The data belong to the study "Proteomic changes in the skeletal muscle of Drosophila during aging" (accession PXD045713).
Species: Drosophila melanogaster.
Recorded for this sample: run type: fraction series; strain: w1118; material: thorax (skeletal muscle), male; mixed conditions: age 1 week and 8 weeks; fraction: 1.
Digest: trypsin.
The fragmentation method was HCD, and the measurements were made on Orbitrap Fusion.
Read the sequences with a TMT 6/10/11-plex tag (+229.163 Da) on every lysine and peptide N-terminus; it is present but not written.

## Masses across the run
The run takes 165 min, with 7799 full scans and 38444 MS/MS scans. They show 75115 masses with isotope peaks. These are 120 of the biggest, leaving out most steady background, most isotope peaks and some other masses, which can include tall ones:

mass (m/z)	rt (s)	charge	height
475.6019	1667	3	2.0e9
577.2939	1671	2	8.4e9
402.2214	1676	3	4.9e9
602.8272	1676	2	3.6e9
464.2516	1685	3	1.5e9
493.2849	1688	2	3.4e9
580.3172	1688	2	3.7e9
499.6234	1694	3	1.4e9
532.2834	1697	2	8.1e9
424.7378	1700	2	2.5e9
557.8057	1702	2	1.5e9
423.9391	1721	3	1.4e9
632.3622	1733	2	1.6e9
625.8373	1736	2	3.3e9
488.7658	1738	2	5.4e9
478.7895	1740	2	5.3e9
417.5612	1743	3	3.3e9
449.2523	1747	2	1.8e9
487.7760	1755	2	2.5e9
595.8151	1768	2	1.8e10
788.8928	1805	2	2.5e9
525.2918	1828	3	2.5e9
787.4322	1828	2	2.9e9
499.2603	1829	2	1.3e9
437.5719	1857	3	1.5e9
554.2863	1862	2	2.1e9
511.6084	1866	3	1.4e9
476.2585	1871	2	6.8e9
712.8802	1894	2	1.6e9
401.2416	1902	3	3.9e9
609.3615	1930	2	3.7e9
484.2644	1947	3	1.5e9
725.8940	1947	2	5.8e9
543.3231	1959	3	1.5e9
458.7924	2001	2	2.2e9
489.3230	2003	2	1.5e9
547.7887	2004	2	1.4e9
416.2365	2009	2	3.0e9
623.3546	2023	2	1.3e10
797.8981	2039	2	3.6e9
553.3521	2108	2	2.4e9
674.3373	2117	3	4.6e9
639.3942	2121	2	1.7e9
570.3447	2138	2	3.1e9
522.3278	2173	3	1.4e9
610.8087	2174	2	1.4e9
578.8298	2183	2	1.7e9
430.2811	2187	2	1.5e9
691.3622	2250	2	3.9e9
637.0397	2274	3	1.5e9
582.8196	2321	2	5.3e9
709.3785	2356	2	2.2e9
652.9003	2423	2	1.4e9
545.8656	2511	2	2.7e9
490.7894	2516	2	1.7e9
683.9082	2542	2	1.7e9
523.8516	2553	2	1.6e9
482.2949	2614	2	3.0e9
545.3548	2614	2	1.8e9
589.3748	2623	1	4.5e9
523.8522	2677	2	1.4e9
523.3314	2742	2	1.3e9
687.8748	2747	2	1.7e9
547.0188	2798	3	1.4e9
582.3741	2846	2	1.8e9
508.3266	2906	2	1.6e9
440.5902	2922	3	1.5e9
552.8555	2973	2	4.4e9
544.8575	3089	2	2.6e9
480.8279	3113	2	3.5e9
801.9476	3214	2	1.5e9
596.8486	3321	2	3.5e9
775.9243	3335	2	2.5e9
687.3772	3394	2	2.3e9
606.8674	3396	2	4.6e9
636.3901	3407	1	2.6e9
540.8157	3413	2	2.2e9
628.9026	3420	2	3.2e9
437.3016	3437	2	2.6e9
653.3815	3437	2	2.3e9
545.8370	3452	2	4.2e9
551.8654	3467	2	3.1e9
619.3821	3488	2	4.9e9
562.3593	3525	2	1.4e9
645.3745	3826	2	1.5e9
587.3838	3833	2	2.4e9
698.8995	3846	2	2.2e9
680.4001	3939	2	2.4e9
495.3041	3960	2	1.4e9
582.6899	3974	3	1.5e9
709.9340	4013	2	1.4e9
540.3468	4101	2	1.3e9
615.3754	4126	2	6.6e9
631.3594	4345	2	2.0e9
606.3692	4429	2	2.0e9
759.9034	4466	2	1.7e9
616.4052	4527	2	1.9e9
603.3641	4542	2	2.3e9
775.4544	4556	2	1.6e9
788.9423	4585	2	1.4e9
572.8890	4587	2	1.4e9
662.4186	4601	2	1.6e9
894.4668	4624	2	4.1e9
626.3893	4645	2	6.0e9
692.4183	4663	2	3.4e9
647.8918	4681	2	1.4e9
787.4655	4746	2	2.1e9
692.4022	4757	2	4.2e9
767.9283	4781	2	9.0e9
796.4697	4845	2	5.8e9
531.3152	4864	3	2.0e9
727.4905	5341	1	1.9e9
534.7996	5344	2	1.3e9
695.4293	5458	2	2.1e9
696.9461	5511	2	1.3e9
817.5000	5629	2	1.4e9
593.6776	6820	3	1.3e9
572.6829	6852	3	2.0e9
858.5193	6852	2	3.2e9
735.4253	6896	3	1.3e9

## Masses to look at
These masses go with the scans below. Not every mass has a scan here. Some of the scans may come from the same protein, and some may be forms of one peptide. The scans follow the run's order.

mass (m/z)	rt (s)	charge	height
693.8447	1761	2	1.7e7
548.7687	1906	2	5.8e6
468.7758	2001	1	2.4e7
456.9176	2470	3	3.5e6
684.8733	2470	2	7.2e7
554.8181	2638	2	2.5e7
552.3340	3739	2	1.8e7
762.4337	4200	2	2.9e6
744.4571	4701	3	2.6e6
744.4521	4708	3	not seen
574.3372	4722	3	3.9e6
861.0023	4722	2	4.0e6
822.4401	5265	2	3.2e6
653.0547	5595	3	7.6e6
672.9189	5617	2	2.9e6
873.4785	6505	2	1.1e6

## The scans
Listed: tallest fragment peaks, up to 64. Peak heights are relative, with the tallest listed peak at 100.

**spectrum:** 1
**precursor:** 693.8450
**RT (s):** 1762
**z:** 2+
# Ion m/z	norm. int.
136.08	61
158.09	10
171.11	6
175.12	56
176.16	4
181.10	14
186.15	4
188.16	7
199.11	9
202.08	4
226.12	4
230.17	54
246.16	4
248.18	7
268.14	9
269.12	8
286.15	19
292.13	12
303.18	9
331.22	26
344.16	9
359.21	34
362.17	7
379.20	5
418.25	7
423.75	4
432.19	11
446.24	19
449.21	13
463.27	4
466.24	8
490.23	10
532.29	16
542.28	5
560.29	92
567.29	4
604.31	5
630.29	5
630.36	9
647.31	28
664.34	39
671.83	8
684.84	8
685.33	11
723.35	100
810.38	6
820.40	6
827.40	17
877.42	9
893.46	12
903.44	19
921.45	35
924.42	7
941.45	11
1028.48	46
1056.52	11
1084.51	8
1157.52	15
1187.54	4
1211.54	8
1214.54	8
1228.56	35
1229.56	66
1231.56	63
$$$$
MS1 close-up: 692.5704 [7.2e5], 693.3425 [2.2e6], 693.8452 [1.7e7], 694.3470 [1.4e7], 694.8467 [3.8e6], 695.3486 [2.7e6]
Possible identities:
- ESNYPTYQR (99%)
Peak assignments: y1 +R = 175.12, y2 +Q = 303.18, y3 +Y = 466.24, y4 +T = 567.29, y5 +P = 664.34, y6 +Y = 827.40, y7 +N = 941.45, y8 +S = 1028.48, b1 +E = 359.21, b2 +S = 446.24, b3 +N = 560.29, b4 +Y = 723.35, b5 +P = 820.40, b6 +T = 921.45, b7 +Y = 1084.51, y1-NH3 = 158.09, y2-NH3 = 286.15, y3-NH3 = 449.21, y5-NH3 = 647.31, y6-NH3 = 810.38, y7-NH3 = 924.42, b3-H2O = 542.28, b6-H2O = 903.44, a1 = 331.22, a2 = 418.25, a3 = 532.29, a6 = 893.46, a7 = 1056.52, p-H2O²⁺ = 684.84, p-NH3²⁺ = 685.33, int PT-CO = 171.11, int PT-H2O = 181.10, int PT = 199.11, int SN = 202.08, int YQ = 292.13, int YPT-H2O = 344.16, int YPT = 362.17, int PTYQ = 490.23, imm(Y) = 136.08, cleaved tag = 230.17

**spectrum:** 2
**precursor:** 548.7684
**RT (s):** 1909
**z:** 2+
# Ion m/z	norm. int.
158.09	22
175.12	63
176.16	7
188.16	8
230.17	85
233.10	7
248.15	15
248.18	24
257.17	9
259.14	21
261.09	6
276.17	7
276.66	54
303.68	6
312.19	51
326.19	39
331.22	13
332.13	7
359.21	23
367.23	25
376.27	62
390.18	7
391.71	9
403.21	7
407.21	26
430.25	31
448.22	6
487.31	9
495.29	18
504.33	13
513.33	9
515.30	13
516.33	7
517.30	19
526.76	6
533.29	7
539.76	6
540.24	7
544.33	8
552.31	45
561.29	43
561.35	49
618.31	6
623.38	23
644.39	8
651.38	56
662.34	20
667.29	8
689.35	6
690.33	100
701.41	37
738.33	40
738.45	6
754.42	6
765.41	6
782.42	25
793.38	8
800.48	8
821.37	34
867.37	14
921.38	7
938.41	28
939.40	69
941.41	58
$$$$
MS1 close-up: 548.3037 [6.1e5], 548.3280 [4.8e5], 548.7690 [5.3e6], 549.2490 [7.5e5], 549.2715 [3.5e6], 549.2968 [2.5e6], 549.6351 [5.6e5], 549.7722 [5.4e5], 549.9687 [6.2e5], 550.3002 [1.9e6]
Possible identities:
- EAMEMTR (99%)
Peak assignments: y1 +R = 175.12, y2 +T = 276.17, y3 +M = 407.21, y5 +ME = 667.29, y6 +A = 738.33, b1 +E = 359.21, b2 +A = 430.25, b3 +M = 561.29, b4 +E = 690.33, b5 +M = 821.37, y1-NH3 = 158.09, y2-NH3 = 259.14, y3-NH3 = 390.18, a1 = 331.22, a3 = 533.29, a4 = 662.34, a5 = 793.38, p-H2O²⁺ = 539.76, int AME = 332.13, cleaved tag = 230.17

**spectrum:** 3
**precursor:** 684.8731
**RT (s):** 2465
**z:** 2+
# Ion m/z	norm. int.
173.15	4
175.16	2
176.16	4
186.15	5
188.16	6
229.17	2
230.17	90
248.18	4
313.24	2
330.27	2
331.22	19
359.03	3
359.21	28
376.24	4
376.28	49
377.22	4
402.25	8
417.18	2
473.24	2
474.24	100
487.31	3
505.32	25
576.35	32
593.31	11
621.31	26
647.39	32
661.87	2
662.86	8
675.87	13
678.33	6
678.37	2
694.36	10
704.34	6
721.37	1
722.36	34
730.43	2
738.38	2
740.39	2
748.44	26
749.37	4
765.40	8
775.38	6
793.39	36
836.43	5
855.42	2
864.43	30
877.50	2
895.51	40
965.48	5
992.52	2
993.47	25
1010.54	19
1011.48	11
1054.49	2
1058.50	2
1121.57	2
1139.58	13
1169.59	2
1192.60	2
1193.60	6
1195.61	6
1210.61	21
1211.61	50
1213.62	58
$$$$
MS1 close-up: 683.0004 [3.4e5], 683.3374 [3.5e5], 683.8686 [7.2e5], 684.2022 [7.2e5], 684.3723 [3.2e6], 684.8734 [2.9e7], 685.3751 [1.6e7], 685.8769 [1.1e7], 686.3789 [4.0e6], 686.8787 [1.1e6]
Possible identities:
- EDFTAAEK (99%)
Peak assignments: y1 +K = 376.28, y2 +E = 505.32, y3 +A = 576.35, y4 +A = 647.39, y5 +T = 748.44, y6 +F = 895.51, y7 +D = 1010.54, b1 +E = 359.21, b2 +D = 474.24, b3 +F = 621.31, b4 +T = 722.36, b5 +A = 793.39, b6 +A = 864.43, b7 +E = 993.47, y2-H2O = 487.31, y5-H2O = 730.43, y6-H2O = 877.50, y7-H2O = 992.52, b4-H2O = 704.34, b5-H2O = 775.38, a1 = 331.22, a3 = 593.31, a4 = 694.36, a5 = 765.40, a6 = 836.43, a7 = 965.48, p-H2O²⁺ = 675.87, cleaved tag = 230.17

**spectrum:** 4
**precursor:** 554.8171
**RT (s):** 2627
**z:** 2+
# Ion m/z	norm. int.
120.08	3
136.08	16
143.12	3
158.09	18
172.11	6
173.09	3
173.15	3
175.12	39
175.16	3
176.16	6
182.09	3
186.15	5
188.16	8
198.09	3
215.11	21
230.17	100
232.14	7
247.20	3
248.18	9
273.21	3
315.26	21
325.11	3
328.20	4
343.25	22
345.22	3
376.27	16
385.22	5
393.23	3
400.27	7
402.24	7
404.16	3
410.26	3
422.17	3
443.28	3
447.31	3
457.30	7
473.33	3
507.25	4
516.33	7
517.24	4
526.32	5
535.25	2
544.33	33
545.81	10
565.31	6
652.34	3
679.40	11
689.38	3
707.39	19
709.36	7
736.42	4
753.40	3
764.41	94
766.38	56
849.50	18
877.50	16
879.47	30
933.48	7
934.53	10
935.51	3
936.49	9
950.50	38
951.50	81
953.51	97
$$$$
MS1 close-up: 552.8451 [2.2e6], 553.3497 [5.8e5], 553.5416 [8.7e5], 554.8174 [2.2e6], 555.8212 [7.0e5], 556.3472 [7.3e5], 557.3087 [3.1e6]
Possible identities:
- LGGSYGIGR (99%)
Peak assignments: y1 +R = 175.12, y2 +G = 232.14, y3 +I = 345.22, y4 +G = 402.24, y5 +Y = 565.31, y6 +S = 652.34, y7 +G = 709.36, y8 +G = 766.38, b1 +L = 343.25, b2 +G = 400.27, b3 +G = 457.30, b4 +S = 544.33, b5 +Y = 707.39, b6 +G = 764.41, b7 +I = 877.50, b8 +G = 934.53, y1-NH3 = 158.09, y2-NH3 = 215.11, y3-NH3 = 328.20, y4-NH3 = 385.22, b4-H2O = 526.32, b5-H2O = 689.38, a1 = 315.26, a4 = 516.33, a5 = 679.40, a6 = 736.42, a7 = 849.50, p-H2O²⁺ = 545.81, imm(Y) = 136.08, cleaved tag = 230.17

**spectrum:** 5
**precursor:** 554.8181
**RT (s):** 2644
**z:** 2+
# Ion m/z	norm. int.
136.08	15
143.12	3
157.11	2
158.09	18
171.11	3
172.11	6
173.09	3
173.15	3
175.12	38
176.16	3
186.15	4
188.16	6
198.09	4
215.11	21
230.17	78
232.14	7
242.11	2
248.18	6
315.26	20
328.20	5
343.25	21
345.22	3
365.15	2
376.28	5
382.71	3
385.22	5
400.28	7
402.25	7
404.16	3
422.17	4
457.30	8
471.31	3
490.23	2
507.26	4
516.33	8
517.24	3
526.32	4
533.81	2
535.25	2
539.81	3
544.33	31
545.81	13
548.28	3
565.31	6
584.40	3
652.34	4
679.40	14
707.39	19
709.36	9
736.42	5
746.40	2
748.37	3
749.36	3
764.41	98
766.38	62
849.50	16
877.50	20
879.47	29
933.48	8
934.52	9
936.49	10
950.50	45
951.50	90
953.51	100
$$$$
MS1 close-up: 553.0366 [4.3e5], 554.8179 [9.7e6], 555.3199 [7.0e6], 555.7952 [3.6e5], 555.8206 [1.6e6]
The same precursor as scan 4 and at about the same time. Shared peaks include that scan's y1, y2, y3, y4, y5, y6, y7 and y8.
Possible identities:
- LGGSYGIGR (99%)
Peak assignments: y1 +R = 175.12, y2 +G = 232.14, y3 +I = 345.22, y4 +G = 402.25, y5 +Y = 565.31, y6 +S = 652.34, y7 +G = 709.36, y8 +G = 766.38, b1 +L = 343.25, b2 +G = 400.28, b3 +G = 457.30, b4 +S = 544.33, b5 +Y = 707.39, b6 +G = 764.41, b7 +I = 877.50, b8 +G = 934.52, y1-H2O = 157.11, y1-NH3 = 158.09, y2-NH3 = 215.11, y3-NH3 = 328.20, y4-NH3 = 385.22, y5-NH3 = 548.28, y8-H2O = 748.37, y8-NH3 = 749.36, b4-H2O = 526.32, b6-H2O = 746.40, a1 = 315.26, a4 = 516.33, a5 = 679.40, a6 = 736.42, a7 = 849.50, p-H2O²⁺ = 545.81, int GI-CO = 143.12, int GI = 171.11, int GGSY = 365.15, imm(Y) = 136.08, cleaved tag = 230.17

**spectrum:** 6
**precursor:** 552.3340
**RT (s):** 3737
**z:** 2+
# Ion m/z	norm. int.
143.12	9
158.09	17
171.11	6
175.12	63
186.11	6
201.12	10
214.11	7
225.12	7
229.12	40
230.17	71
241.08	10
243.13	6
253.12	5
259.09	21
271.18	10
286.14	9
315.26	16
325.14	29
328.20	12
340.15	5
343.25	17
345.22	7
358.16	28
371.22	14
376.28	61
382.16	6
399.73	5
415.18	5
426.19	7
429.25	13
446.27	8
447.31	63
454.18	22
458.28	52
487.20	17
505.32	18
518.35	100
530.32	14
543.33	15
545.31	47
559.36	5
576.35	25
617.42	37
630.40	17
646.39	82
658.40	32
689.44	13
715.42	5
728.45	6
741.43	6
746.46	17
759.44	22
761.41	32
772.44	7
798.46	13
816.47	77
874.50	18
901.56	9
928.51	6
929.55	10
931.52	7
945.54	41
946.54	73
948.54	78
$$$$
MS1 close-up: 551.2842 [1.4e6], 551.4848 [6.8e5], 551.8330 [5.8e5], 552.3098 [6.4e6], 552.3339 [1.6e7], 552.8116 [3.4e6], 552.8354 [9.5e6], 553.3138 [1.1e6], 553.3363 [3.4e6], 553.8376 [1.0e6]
Possible identities:
- LDSITGIR (99%)
Peak assignments: y1 +R = 175.12, y3 +GI = 345.22, y4 +T = 446.27, y5 +I = 559.36, y6 +S = 646.39, y7 +D = 761.41, b1 +L = 343.25, b2 +D = 458.28, b3 +S = 545.31, b4 +I = 658.40, b5 +T = 759.44, b6 +G = 816.47, b7 +I = 929.55, y1-NH3 = 158.09, y2-NH3 = 271.18, y3-NH3 = 328.20, y4-NH3 = 429.25, b5-H2O = 741.43, b6-H2O = 798.46, a1 = 315.26, a4 = 630.40, a7 = 901.56, p-H2O²⁺ = 543.33, cleaved tag = 230.17

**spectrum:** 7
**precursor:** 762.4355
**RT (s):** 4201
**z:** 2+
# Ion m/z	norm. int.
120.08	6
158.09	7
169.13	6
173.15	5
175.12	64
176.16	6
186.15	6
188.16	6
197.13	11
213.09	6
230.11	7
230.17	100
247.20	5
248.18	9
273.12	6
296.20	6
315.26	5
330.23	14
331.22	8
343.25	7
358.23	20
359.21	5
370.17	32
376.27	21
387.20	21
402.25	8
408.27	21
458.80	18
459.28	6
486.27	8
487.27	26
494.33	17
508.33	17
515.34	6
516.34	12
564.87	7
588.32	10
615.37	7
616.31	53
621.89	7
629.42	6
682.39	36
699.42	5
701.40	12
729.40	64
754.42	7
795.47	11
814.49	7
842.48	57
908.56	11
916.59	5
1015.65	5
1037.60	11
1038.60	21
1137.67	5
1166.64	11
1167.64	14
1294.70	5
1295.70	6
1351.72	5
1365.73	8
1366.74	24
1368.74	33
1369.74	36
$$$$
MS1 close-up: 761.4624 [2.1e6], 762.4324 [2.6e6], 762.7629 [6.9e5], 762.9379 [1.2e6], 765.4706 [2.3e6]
Possible identities:
- QEEIIPVVPDR (99%)
Peak assignments: y1 +R = 175.12, y3 +PD = 387.20, y4 +V = 486.27, y6 +PV = 682.39, y7 +I = 795.47, y8 +I = 908.56, y9 +E = 1037.60, y10 +E = 1166.64, b1 +Q = 358.23, b2 +E = 487.27, b3 +E = 616.31, b4 +I = 729.40, b5 +I = 842.48, b7 +PV = 1038.60, b8 +V = 1137.67, y1-NH3 = 158.09, y2-NH3 = 273.12, y3-NH3 = 370.17, a1 = 330.23, a2 = 459.28, a3 = 588.32, a4 = 701.40, a5 = 814.49, int PV-CO = 169.13, int PV = 197.13, int PD = 213.09, int PVV = 296.20, cleaved tag = 230.17, y10 isotope = 1167.64

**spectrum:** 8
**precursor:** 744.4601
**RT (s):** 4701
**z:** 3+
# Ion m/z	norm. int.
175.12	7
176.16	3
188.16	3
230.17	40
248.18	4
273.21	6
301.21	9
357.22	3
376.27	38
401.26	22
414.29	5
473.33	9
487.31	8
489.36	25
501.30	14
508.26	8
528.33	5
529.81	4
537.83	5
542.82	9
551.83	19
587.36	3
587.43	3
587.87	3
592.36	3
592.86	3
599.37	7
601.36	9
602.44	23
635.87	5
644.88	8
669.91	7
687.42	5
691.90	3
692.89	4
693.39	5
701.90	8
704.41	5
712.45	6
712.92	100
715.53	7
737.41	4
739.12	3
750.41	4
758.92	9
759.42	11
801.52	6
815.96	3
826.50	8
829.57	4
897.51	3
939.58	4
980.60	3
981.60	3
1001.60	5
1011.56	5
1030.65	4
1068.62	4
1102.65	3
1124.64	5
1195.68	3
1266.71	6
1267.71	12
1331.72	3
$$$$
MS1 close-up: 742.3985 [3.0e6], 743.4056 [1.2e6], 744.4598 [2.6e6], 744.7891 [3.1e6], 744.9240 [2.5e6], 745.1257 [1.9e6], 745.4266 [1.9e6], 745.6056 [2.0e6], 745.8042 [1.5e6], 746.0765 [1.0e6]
Possible identities:
- KVDAETVSNNLLIK (99%)
Peak assignments: y1 +K = 376.27, y2 +I = 489.36, y3 +L = 602.44, y4 +L = 715.53, y5 +N = 829.57, y7 +SN = 1030.65, b1 +K = 587.43, b3 +VD = 801.52, b3²⁺ = 401.26, b5 +AE = 1001.60, b5²⁺ = 501.30, b6 +T = 1102.65, b6²⁺ = 551.83, b7²⁺ +V = 601.36, b8²⁺ +S = 644.88, b9²⁺ +N = 701.90, b10²⁺ +N = 758.92, b6-H2O²⁺ = 542.82, b7-H2O²⁺ = 592.36, b8-H2O²⁺ = 635.87, b9-H2O²⁺ = 692.89, b10-NH3²⁺ = 750.41, cleaved tag = 230.17, b7-H2O²⁺ isotope = 592.86, b9-H2O²⁺ isotope = 693.39, b10²⁺ isotope = 759.42

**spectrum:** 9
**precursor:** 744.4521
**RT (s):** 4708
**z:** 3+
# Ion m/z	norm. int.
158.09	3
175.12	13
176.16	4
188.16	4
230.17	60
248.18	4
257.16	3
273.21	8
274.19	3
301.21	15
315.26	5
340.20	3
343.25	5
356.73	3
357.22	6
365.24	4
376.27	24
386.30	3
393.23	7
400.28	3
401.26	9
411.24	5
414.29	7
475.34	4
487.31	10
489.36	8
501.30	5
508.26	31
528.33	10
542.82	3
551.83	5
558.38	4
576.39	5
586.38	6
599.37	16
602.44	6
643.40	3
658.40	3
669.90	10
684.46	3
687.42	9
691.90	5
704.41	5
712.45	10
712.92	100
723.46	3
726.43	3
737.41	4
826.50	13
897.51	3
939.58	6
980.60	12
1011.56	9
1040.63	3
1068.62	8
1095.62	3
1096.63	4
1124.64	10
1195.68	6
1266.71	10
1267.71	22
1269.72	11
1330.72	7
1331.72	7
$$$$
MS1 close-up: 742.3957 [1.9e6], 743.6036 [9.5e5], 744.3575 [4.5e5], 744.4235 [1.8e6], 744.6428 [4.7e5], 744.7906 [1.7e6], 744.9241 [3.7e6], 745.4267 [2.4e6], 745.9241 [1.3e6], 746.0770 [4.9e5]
The same precursor as scan 8 and at about the same time. Shared peaks include that scan's b3²⁺, b5²⁺, b6²⁺, y1, y2 and y3.
Possible identities:
- KVDAETVSNNLLIK (90%)
Peak assignments: y1 +K = 376.27, y2 +I = 489.36, y3 +L = 602.44, b3²⁺ +KVD = 401.26, b5²⁺ +AE = 501.30, b6²⁺ +T = 551.83, b6-H2O²⁺ = 542.82, cleaved tag = 230.17

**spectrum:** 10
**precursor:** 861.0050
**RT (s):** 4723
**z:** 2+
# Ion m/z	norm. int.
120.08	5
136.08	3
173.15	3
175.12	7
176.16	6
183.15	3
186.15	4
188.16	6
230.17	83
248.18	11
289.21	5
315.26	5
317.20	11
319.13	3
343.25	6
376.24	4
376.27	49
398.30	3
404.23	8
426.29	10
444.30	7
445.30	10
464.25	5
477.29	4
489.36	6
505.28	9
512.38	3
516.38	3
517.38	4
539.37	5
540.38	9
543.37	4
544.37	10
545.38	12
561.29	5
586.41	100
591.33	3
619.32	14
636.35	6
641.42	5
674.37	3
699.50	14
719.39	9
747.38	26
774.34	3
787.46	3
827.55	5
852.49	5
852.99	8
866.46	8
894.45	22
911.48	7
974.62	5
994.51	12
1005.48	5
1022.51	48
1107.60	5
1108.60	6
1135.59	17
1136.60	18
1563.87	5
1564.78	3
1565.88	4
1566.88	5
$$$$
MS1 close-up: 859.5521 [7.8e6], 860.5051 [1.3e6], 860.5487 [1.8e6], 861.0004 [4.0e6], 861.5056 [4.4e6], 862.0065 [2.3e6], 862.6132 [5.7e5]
Possible identities:
- SSTNQFQIPLK (99%)
Peak assignments: y1 +K = 376.27, y2 +L = 489.36, y3 +P = 586.41, y4 +I = 699.50, y5 +Q = 827.55, y6 +F = 974.62, b1 +S = 317.20, b2 +S = 404.23, b3 +T = 505.28, b4 +N = 619.32, b5 +Q = 747.38, b6 +F = 894.45, b7 +Q = 1022.51, b8 +I = 1135.59, b7-NH3 = 1005.48, a1 = 289.21, a2 = 376.24, a3 = 477.29, a4 = 591.33, a5 = 719.39, a6 = 866.46, a7 = 994.51, a8 = 1107.60, p-NH3²⁺ = 852.49, imm(F) = 120.08, cleaved tag = 230.17, p-NH3²⁺ isotope = 852.99, a8 isotope = 1108.60, b8 isotope = 1136.60

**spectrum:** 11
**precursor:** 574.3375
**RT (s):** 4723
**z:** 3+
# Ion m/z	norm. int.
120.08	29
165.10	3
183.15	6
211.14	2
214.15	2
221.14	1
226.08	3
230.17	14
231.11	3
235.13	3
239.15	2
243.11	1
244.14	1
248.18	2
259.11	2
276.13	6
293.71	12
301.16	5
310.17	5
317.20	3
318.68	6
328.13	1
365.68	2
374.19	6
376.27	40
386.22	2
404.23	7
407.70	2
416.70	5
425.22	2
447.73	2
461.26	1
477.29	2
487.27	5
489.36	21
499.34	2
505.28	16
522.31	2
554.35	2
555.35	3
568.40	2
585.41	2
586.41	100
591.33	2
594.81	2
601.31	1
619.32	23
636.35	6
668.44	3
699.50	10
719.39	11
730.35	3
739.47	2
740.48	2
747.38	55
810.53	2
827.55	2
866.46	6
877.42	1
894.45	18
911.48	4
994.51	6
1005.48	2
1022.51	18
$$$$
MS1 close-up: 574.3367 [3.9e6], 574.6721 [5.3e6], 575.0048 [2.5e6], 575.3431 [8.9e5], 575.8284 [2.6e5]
Same neutral mass as scan 10, in a different charge state and at about the same time. Shared peaks include scan 10's b5, b6, b7, y1, y2, y3, y4 and y5.
Possible identities:
- SSTNQFQIPLK (99%)
Peak assignments: y1 +K = 376.27, y2 +L = 489.36, y3 +P = 586.41, y3²⁺ = 293.71, y4 +I = 699.50, y5 +Q = 827.55, b1 +S = 317.20, b2 +S = 404.23, b3 +T = 505.28, b4 +N = 619.32, b5 +Q = 747.38, b6 +F = 894.45, b7 +Q = 1022.51, y3-H2O = 568.40, y5-NH3 = 810.53, b2-H2O = 386.22, b3-H2O = 487.27, b4-H2O = 601.31, b5-NH3 = 730.35, b6-NH3 = 877.42, b7-NH3 = 1005.48, a3 = 477.29, a4 = 591.33, a5 = 719.39, a6 = 866.46, a7 = 994.51, int IP-CO = 183.15, int IP = 211.14, int NQ = 243.11, int QF = 276.13, imm(F) = 120.08, cleaved tag = 230.17

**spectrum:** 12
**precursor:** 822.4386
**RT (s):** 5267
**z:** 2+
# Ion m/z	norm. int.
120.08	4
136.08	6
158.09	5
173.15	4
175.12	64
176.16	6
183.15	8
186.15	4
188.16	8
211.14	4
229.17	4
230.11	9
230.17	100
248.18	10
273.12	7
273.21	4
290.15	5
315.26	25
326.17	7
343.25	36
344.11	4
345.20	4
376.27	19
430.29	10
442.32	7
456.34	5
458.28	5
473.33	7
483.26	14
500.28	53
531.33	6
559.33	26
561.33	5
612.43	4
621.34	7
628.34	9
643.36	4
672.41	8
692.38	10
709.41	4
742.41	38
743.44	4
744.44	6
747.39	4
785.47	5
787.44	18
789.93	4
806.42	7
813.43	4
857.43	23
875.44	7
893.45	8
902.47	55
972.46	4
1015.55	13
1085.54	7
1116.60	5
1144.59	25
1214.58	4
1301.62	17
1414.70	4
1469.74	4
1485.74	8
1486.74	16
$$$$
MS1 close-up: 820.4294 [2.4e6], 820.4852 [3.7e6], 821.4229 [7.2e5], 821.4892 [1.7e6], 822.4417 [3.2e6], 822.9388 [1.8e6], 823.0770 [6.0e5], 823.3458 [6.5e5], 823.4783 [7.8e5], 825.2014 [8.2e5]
Possible identities:
- LSELDDLEPIDR (99%)
Peak assignments: y1 +R = 175.12, y2 +D = 290.15, y4 +PI = 500.28, y6 +LE = 742.41, y7 +D = 857.43, y8 +D = 972.46, y9 +L = 1085.54, y10 +E = 1214.58, y11 +S = 1301.62, b1 +L = 343.25, b2 +S = 430.29, b3 +E = 559.33, b4 +L = 672.41, b5 +D = 787.44, b6 +D = 902.47, b7 +L = 1015.55, b8 +E = 1144.59, y1-NH3 = 158.09, y2-NH3 = 273.12, y4-NH3 = 483.26, a1 = 315.26, a3 = 531.33, a8 = 1116.60, p-H2O²⁺ = 813.43, int PI-CO = 183.15, int PI = 211.14, int PID = 326.17, cleaved tag = 230.17

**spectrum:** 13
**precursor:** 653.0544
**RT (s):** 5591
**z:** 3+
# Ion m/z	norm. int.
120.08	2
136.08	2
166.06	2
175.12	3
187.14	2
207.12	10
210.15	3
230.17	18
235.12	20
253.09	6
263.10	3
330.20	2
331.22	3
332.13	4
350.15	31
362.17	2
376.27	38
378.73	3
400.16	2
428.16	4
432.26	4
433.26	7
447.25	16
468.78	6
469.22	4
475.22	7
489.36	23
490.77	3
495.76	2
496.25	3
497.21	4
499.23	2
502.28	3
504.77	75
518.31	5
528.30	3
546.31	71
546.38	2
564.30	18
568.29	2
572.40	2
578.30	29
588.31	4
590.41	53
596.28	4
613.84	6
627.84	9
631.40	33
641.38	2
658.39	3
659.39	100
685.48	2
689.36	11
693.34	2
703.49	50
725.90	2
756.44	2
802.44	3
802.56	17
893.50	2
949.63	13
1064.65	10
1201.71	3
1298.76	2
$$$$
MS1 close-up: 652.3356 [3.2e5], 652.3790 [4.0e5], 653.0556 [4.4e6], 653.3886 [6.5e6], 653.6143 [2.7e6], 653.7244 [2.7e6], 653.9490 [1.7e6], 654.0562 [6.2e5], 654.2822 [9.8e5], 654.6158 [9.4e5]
Possible identities:
- TTNIPHDFVITIK (99%)
Peak assignments: y1 +K = 376.27, y2 +I = 489.36, y3 +T = 590.41, y4 +I = 703.49, y5 +V = 802.56, y6 +F = 949.63, y7 +D = 1064.65, y8 +H = 1201.71, y9 +P = 1298.76, b1 +T = 331.22, b2 +T = 432.26, b3 +N = 546.31, b4 +I = 659.39, b5 +P = 756.44, b6 +H = 893.50, b6²⁺ = 447.25, b7²⁺ +D = 504.77, b8²⁺ +F = 578.30, b9²⁺ +V = 627.84, y3-H2O = 572.40, y4-H2O = 685.48, b3-H2O = 528.30, b4-H2O = 641.38, b7-H2O²⁺ = 495.76, b7-NH3²⁺ = 496.25, b11-H2O²⁺ = 725.90, a3 = 518.31, a4 = 631.40, int PH-CO = 207.12, int PH = 235.12, int HD = 253.09, int DF = 263.10, int PHD = 350.15, int DFV = 362.17, int HDF = 400.16, int PHDF = 497.21, int HDFV = 499.23, int PHDFV = 596.28, imm(F) = 120.08, cleaved tag = 230.17

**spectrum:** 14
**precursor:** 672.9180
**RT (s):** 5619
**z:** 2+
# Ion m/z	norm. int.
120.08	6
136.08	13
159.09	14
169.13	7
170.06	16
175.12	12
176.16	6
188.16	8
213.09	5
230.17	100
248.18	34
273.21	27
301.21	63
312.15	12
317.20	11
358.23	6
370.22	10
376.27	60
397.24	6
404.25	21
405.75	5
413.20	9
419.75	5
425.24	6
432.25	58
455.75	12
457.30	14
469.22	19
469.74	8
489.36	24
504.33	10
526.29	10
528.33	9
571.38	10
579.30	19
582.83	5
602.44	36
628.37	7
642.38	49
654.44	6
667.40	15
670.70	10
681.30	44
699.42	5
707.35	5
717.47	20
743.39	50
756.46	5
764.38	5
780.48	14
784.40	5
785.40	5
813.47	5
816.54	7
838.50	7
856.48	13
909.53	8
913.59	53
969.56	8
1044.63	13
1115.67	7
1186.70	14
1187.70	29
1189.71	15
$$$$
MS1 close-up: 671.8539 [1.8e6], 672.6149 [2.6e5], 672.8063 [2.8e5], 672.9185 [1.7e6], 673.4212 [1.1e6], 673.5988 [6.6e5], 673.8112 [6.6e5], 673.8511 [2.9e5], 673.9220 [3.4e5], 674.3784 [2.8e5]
Possible identities:
- AMPVDILK (99%)
Peak assignments: y1 +K = 376.27, y2 +L = 489.36, y3 +I = 602.44, y4 +D = 717.47, y5 +V = 816.54, y6 +P = 913.59, y6²⁺ = 457.30, y7 +M = 1044.63, b1 +A = 301.21, b2 +M = 432.25, b4 +PV = 628.37, b5 +D = 743.39, b6 +I = 856.48, b7 +L = 969.56, a1 = 273.21, a2 = 404.25, int PVD = 312.15, int PVDI = 425.24, cleaved tag = 230.17

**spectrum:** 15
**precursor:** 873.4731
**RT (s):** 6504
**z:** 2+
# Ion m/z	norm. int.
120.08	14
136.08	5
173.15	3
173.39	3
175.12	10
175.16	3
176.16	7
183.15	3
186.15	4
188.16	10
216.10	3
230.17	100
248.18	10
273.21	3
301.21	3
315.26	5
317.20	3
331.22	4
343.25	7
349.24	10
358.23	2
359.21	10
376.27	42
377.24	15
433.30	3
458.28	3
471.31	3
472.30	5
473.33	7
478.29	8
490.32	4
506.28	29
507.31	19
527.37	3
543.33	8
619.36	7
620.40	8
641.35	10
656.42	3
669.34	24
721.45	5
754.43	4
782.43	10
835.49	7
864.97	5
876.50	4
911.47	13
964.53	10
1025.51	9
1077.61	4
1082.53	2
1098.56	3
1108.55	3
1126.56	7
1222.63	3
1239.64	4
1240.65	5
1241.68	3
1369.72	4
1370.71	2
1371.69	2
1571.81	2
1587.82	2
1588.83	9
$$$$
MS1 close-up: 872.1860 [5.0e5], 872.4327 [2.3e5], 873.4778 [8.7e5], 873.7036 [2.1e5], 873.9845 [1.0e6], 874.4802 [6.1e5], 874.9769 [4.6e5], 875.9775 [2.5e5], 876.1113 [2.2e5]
Possible identities:
- FEYIENTLMK (90%)
Peak assignments: y1 +K = 376.27, y2 +M = 507.31, y3 +L = 620.40, y4 +T = 721.45, y5 +N = 835.49, y6 +E = 964.53, y7 +I = 1077.61, y9 +EY = 1369.72, b1 +F = 377.24, b2 +E = 506.28, b3 +Y = 669.34, b4 +I = 782.43, b5 +E = 911.47, b6 +N = 1025.51, b7 +T = 1126.56, b8 +L = 1239.64, b7-H2O = 1108.55, a1 = 349.24, a2 = 478.29, a3 = 641.35, a4 = 754.43, a7 = 1098.56, p-NH3²⁺ = 864.97, int NT = 216.10, imm(F) = 120.08, imm(Y) = 136.08, cleaved tag = 230.17, b8 isotope = 1240.65

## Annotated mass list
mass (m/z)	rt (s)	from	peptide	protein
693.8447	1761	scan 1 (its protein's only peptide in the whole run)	ESNYPTYQR	Grik (rests on one peptide)
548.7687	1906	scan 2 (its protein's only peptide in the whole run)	EAMEMTR	lin-52 (rests on one peptide)
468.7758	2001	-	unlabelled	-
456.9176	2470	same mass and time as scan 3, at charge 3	EDFTAAEK	Ass
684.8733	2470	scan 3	EDFTAAEK	Ass
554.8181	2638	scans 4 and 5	LGGSYGIGR	Ass
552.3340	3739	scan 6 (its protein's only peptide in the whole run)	LDSITGIR	chk (rests on one peptide)
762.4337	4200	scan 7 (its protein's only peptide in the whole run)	QEEIIPVVPDR	LUBEL (rests on one peptide)
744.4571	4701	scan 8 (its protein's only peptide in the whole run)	KVDAETVSNNLLIK	DmRH27 (rests on one peptide)
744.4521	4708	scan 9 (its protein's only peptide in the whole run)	KVDAETVSNNLLIK	DmRH27 (rests on one peptide)
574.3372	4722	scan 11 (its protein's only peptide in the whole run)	SSTNQFQIPLK	anne (rests on one peptide)
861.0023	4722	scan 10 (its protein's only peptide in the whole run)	SSTNQFQIPLK	anne (rests on one peptide)
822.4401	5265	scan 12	LSELDDLEPIDR	Ltn1
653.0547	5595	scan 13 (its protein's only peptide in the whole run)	TTNIPHDFVITIK	Rme-8 (rests on one peptide)
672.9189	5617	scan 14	AMPVDILK	Ltn1
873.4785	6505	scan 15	FEYIENTLMK	Ltn1

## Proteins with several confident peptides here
- Scans 3, 4 and 5: 2 peptides of Argininosuccinate synthase (Ass, O97069). These scans cover residues 41-48 and 257-265 of its 419 residues.
- Scans 12, 14 and 15: 3 peptides of E3 ubiquitin-protein ligase listerin (Ltn1, Q9VW09). These scans cover residues 679-688, 1450-1461 and 1509-1516 of its 1747 residues.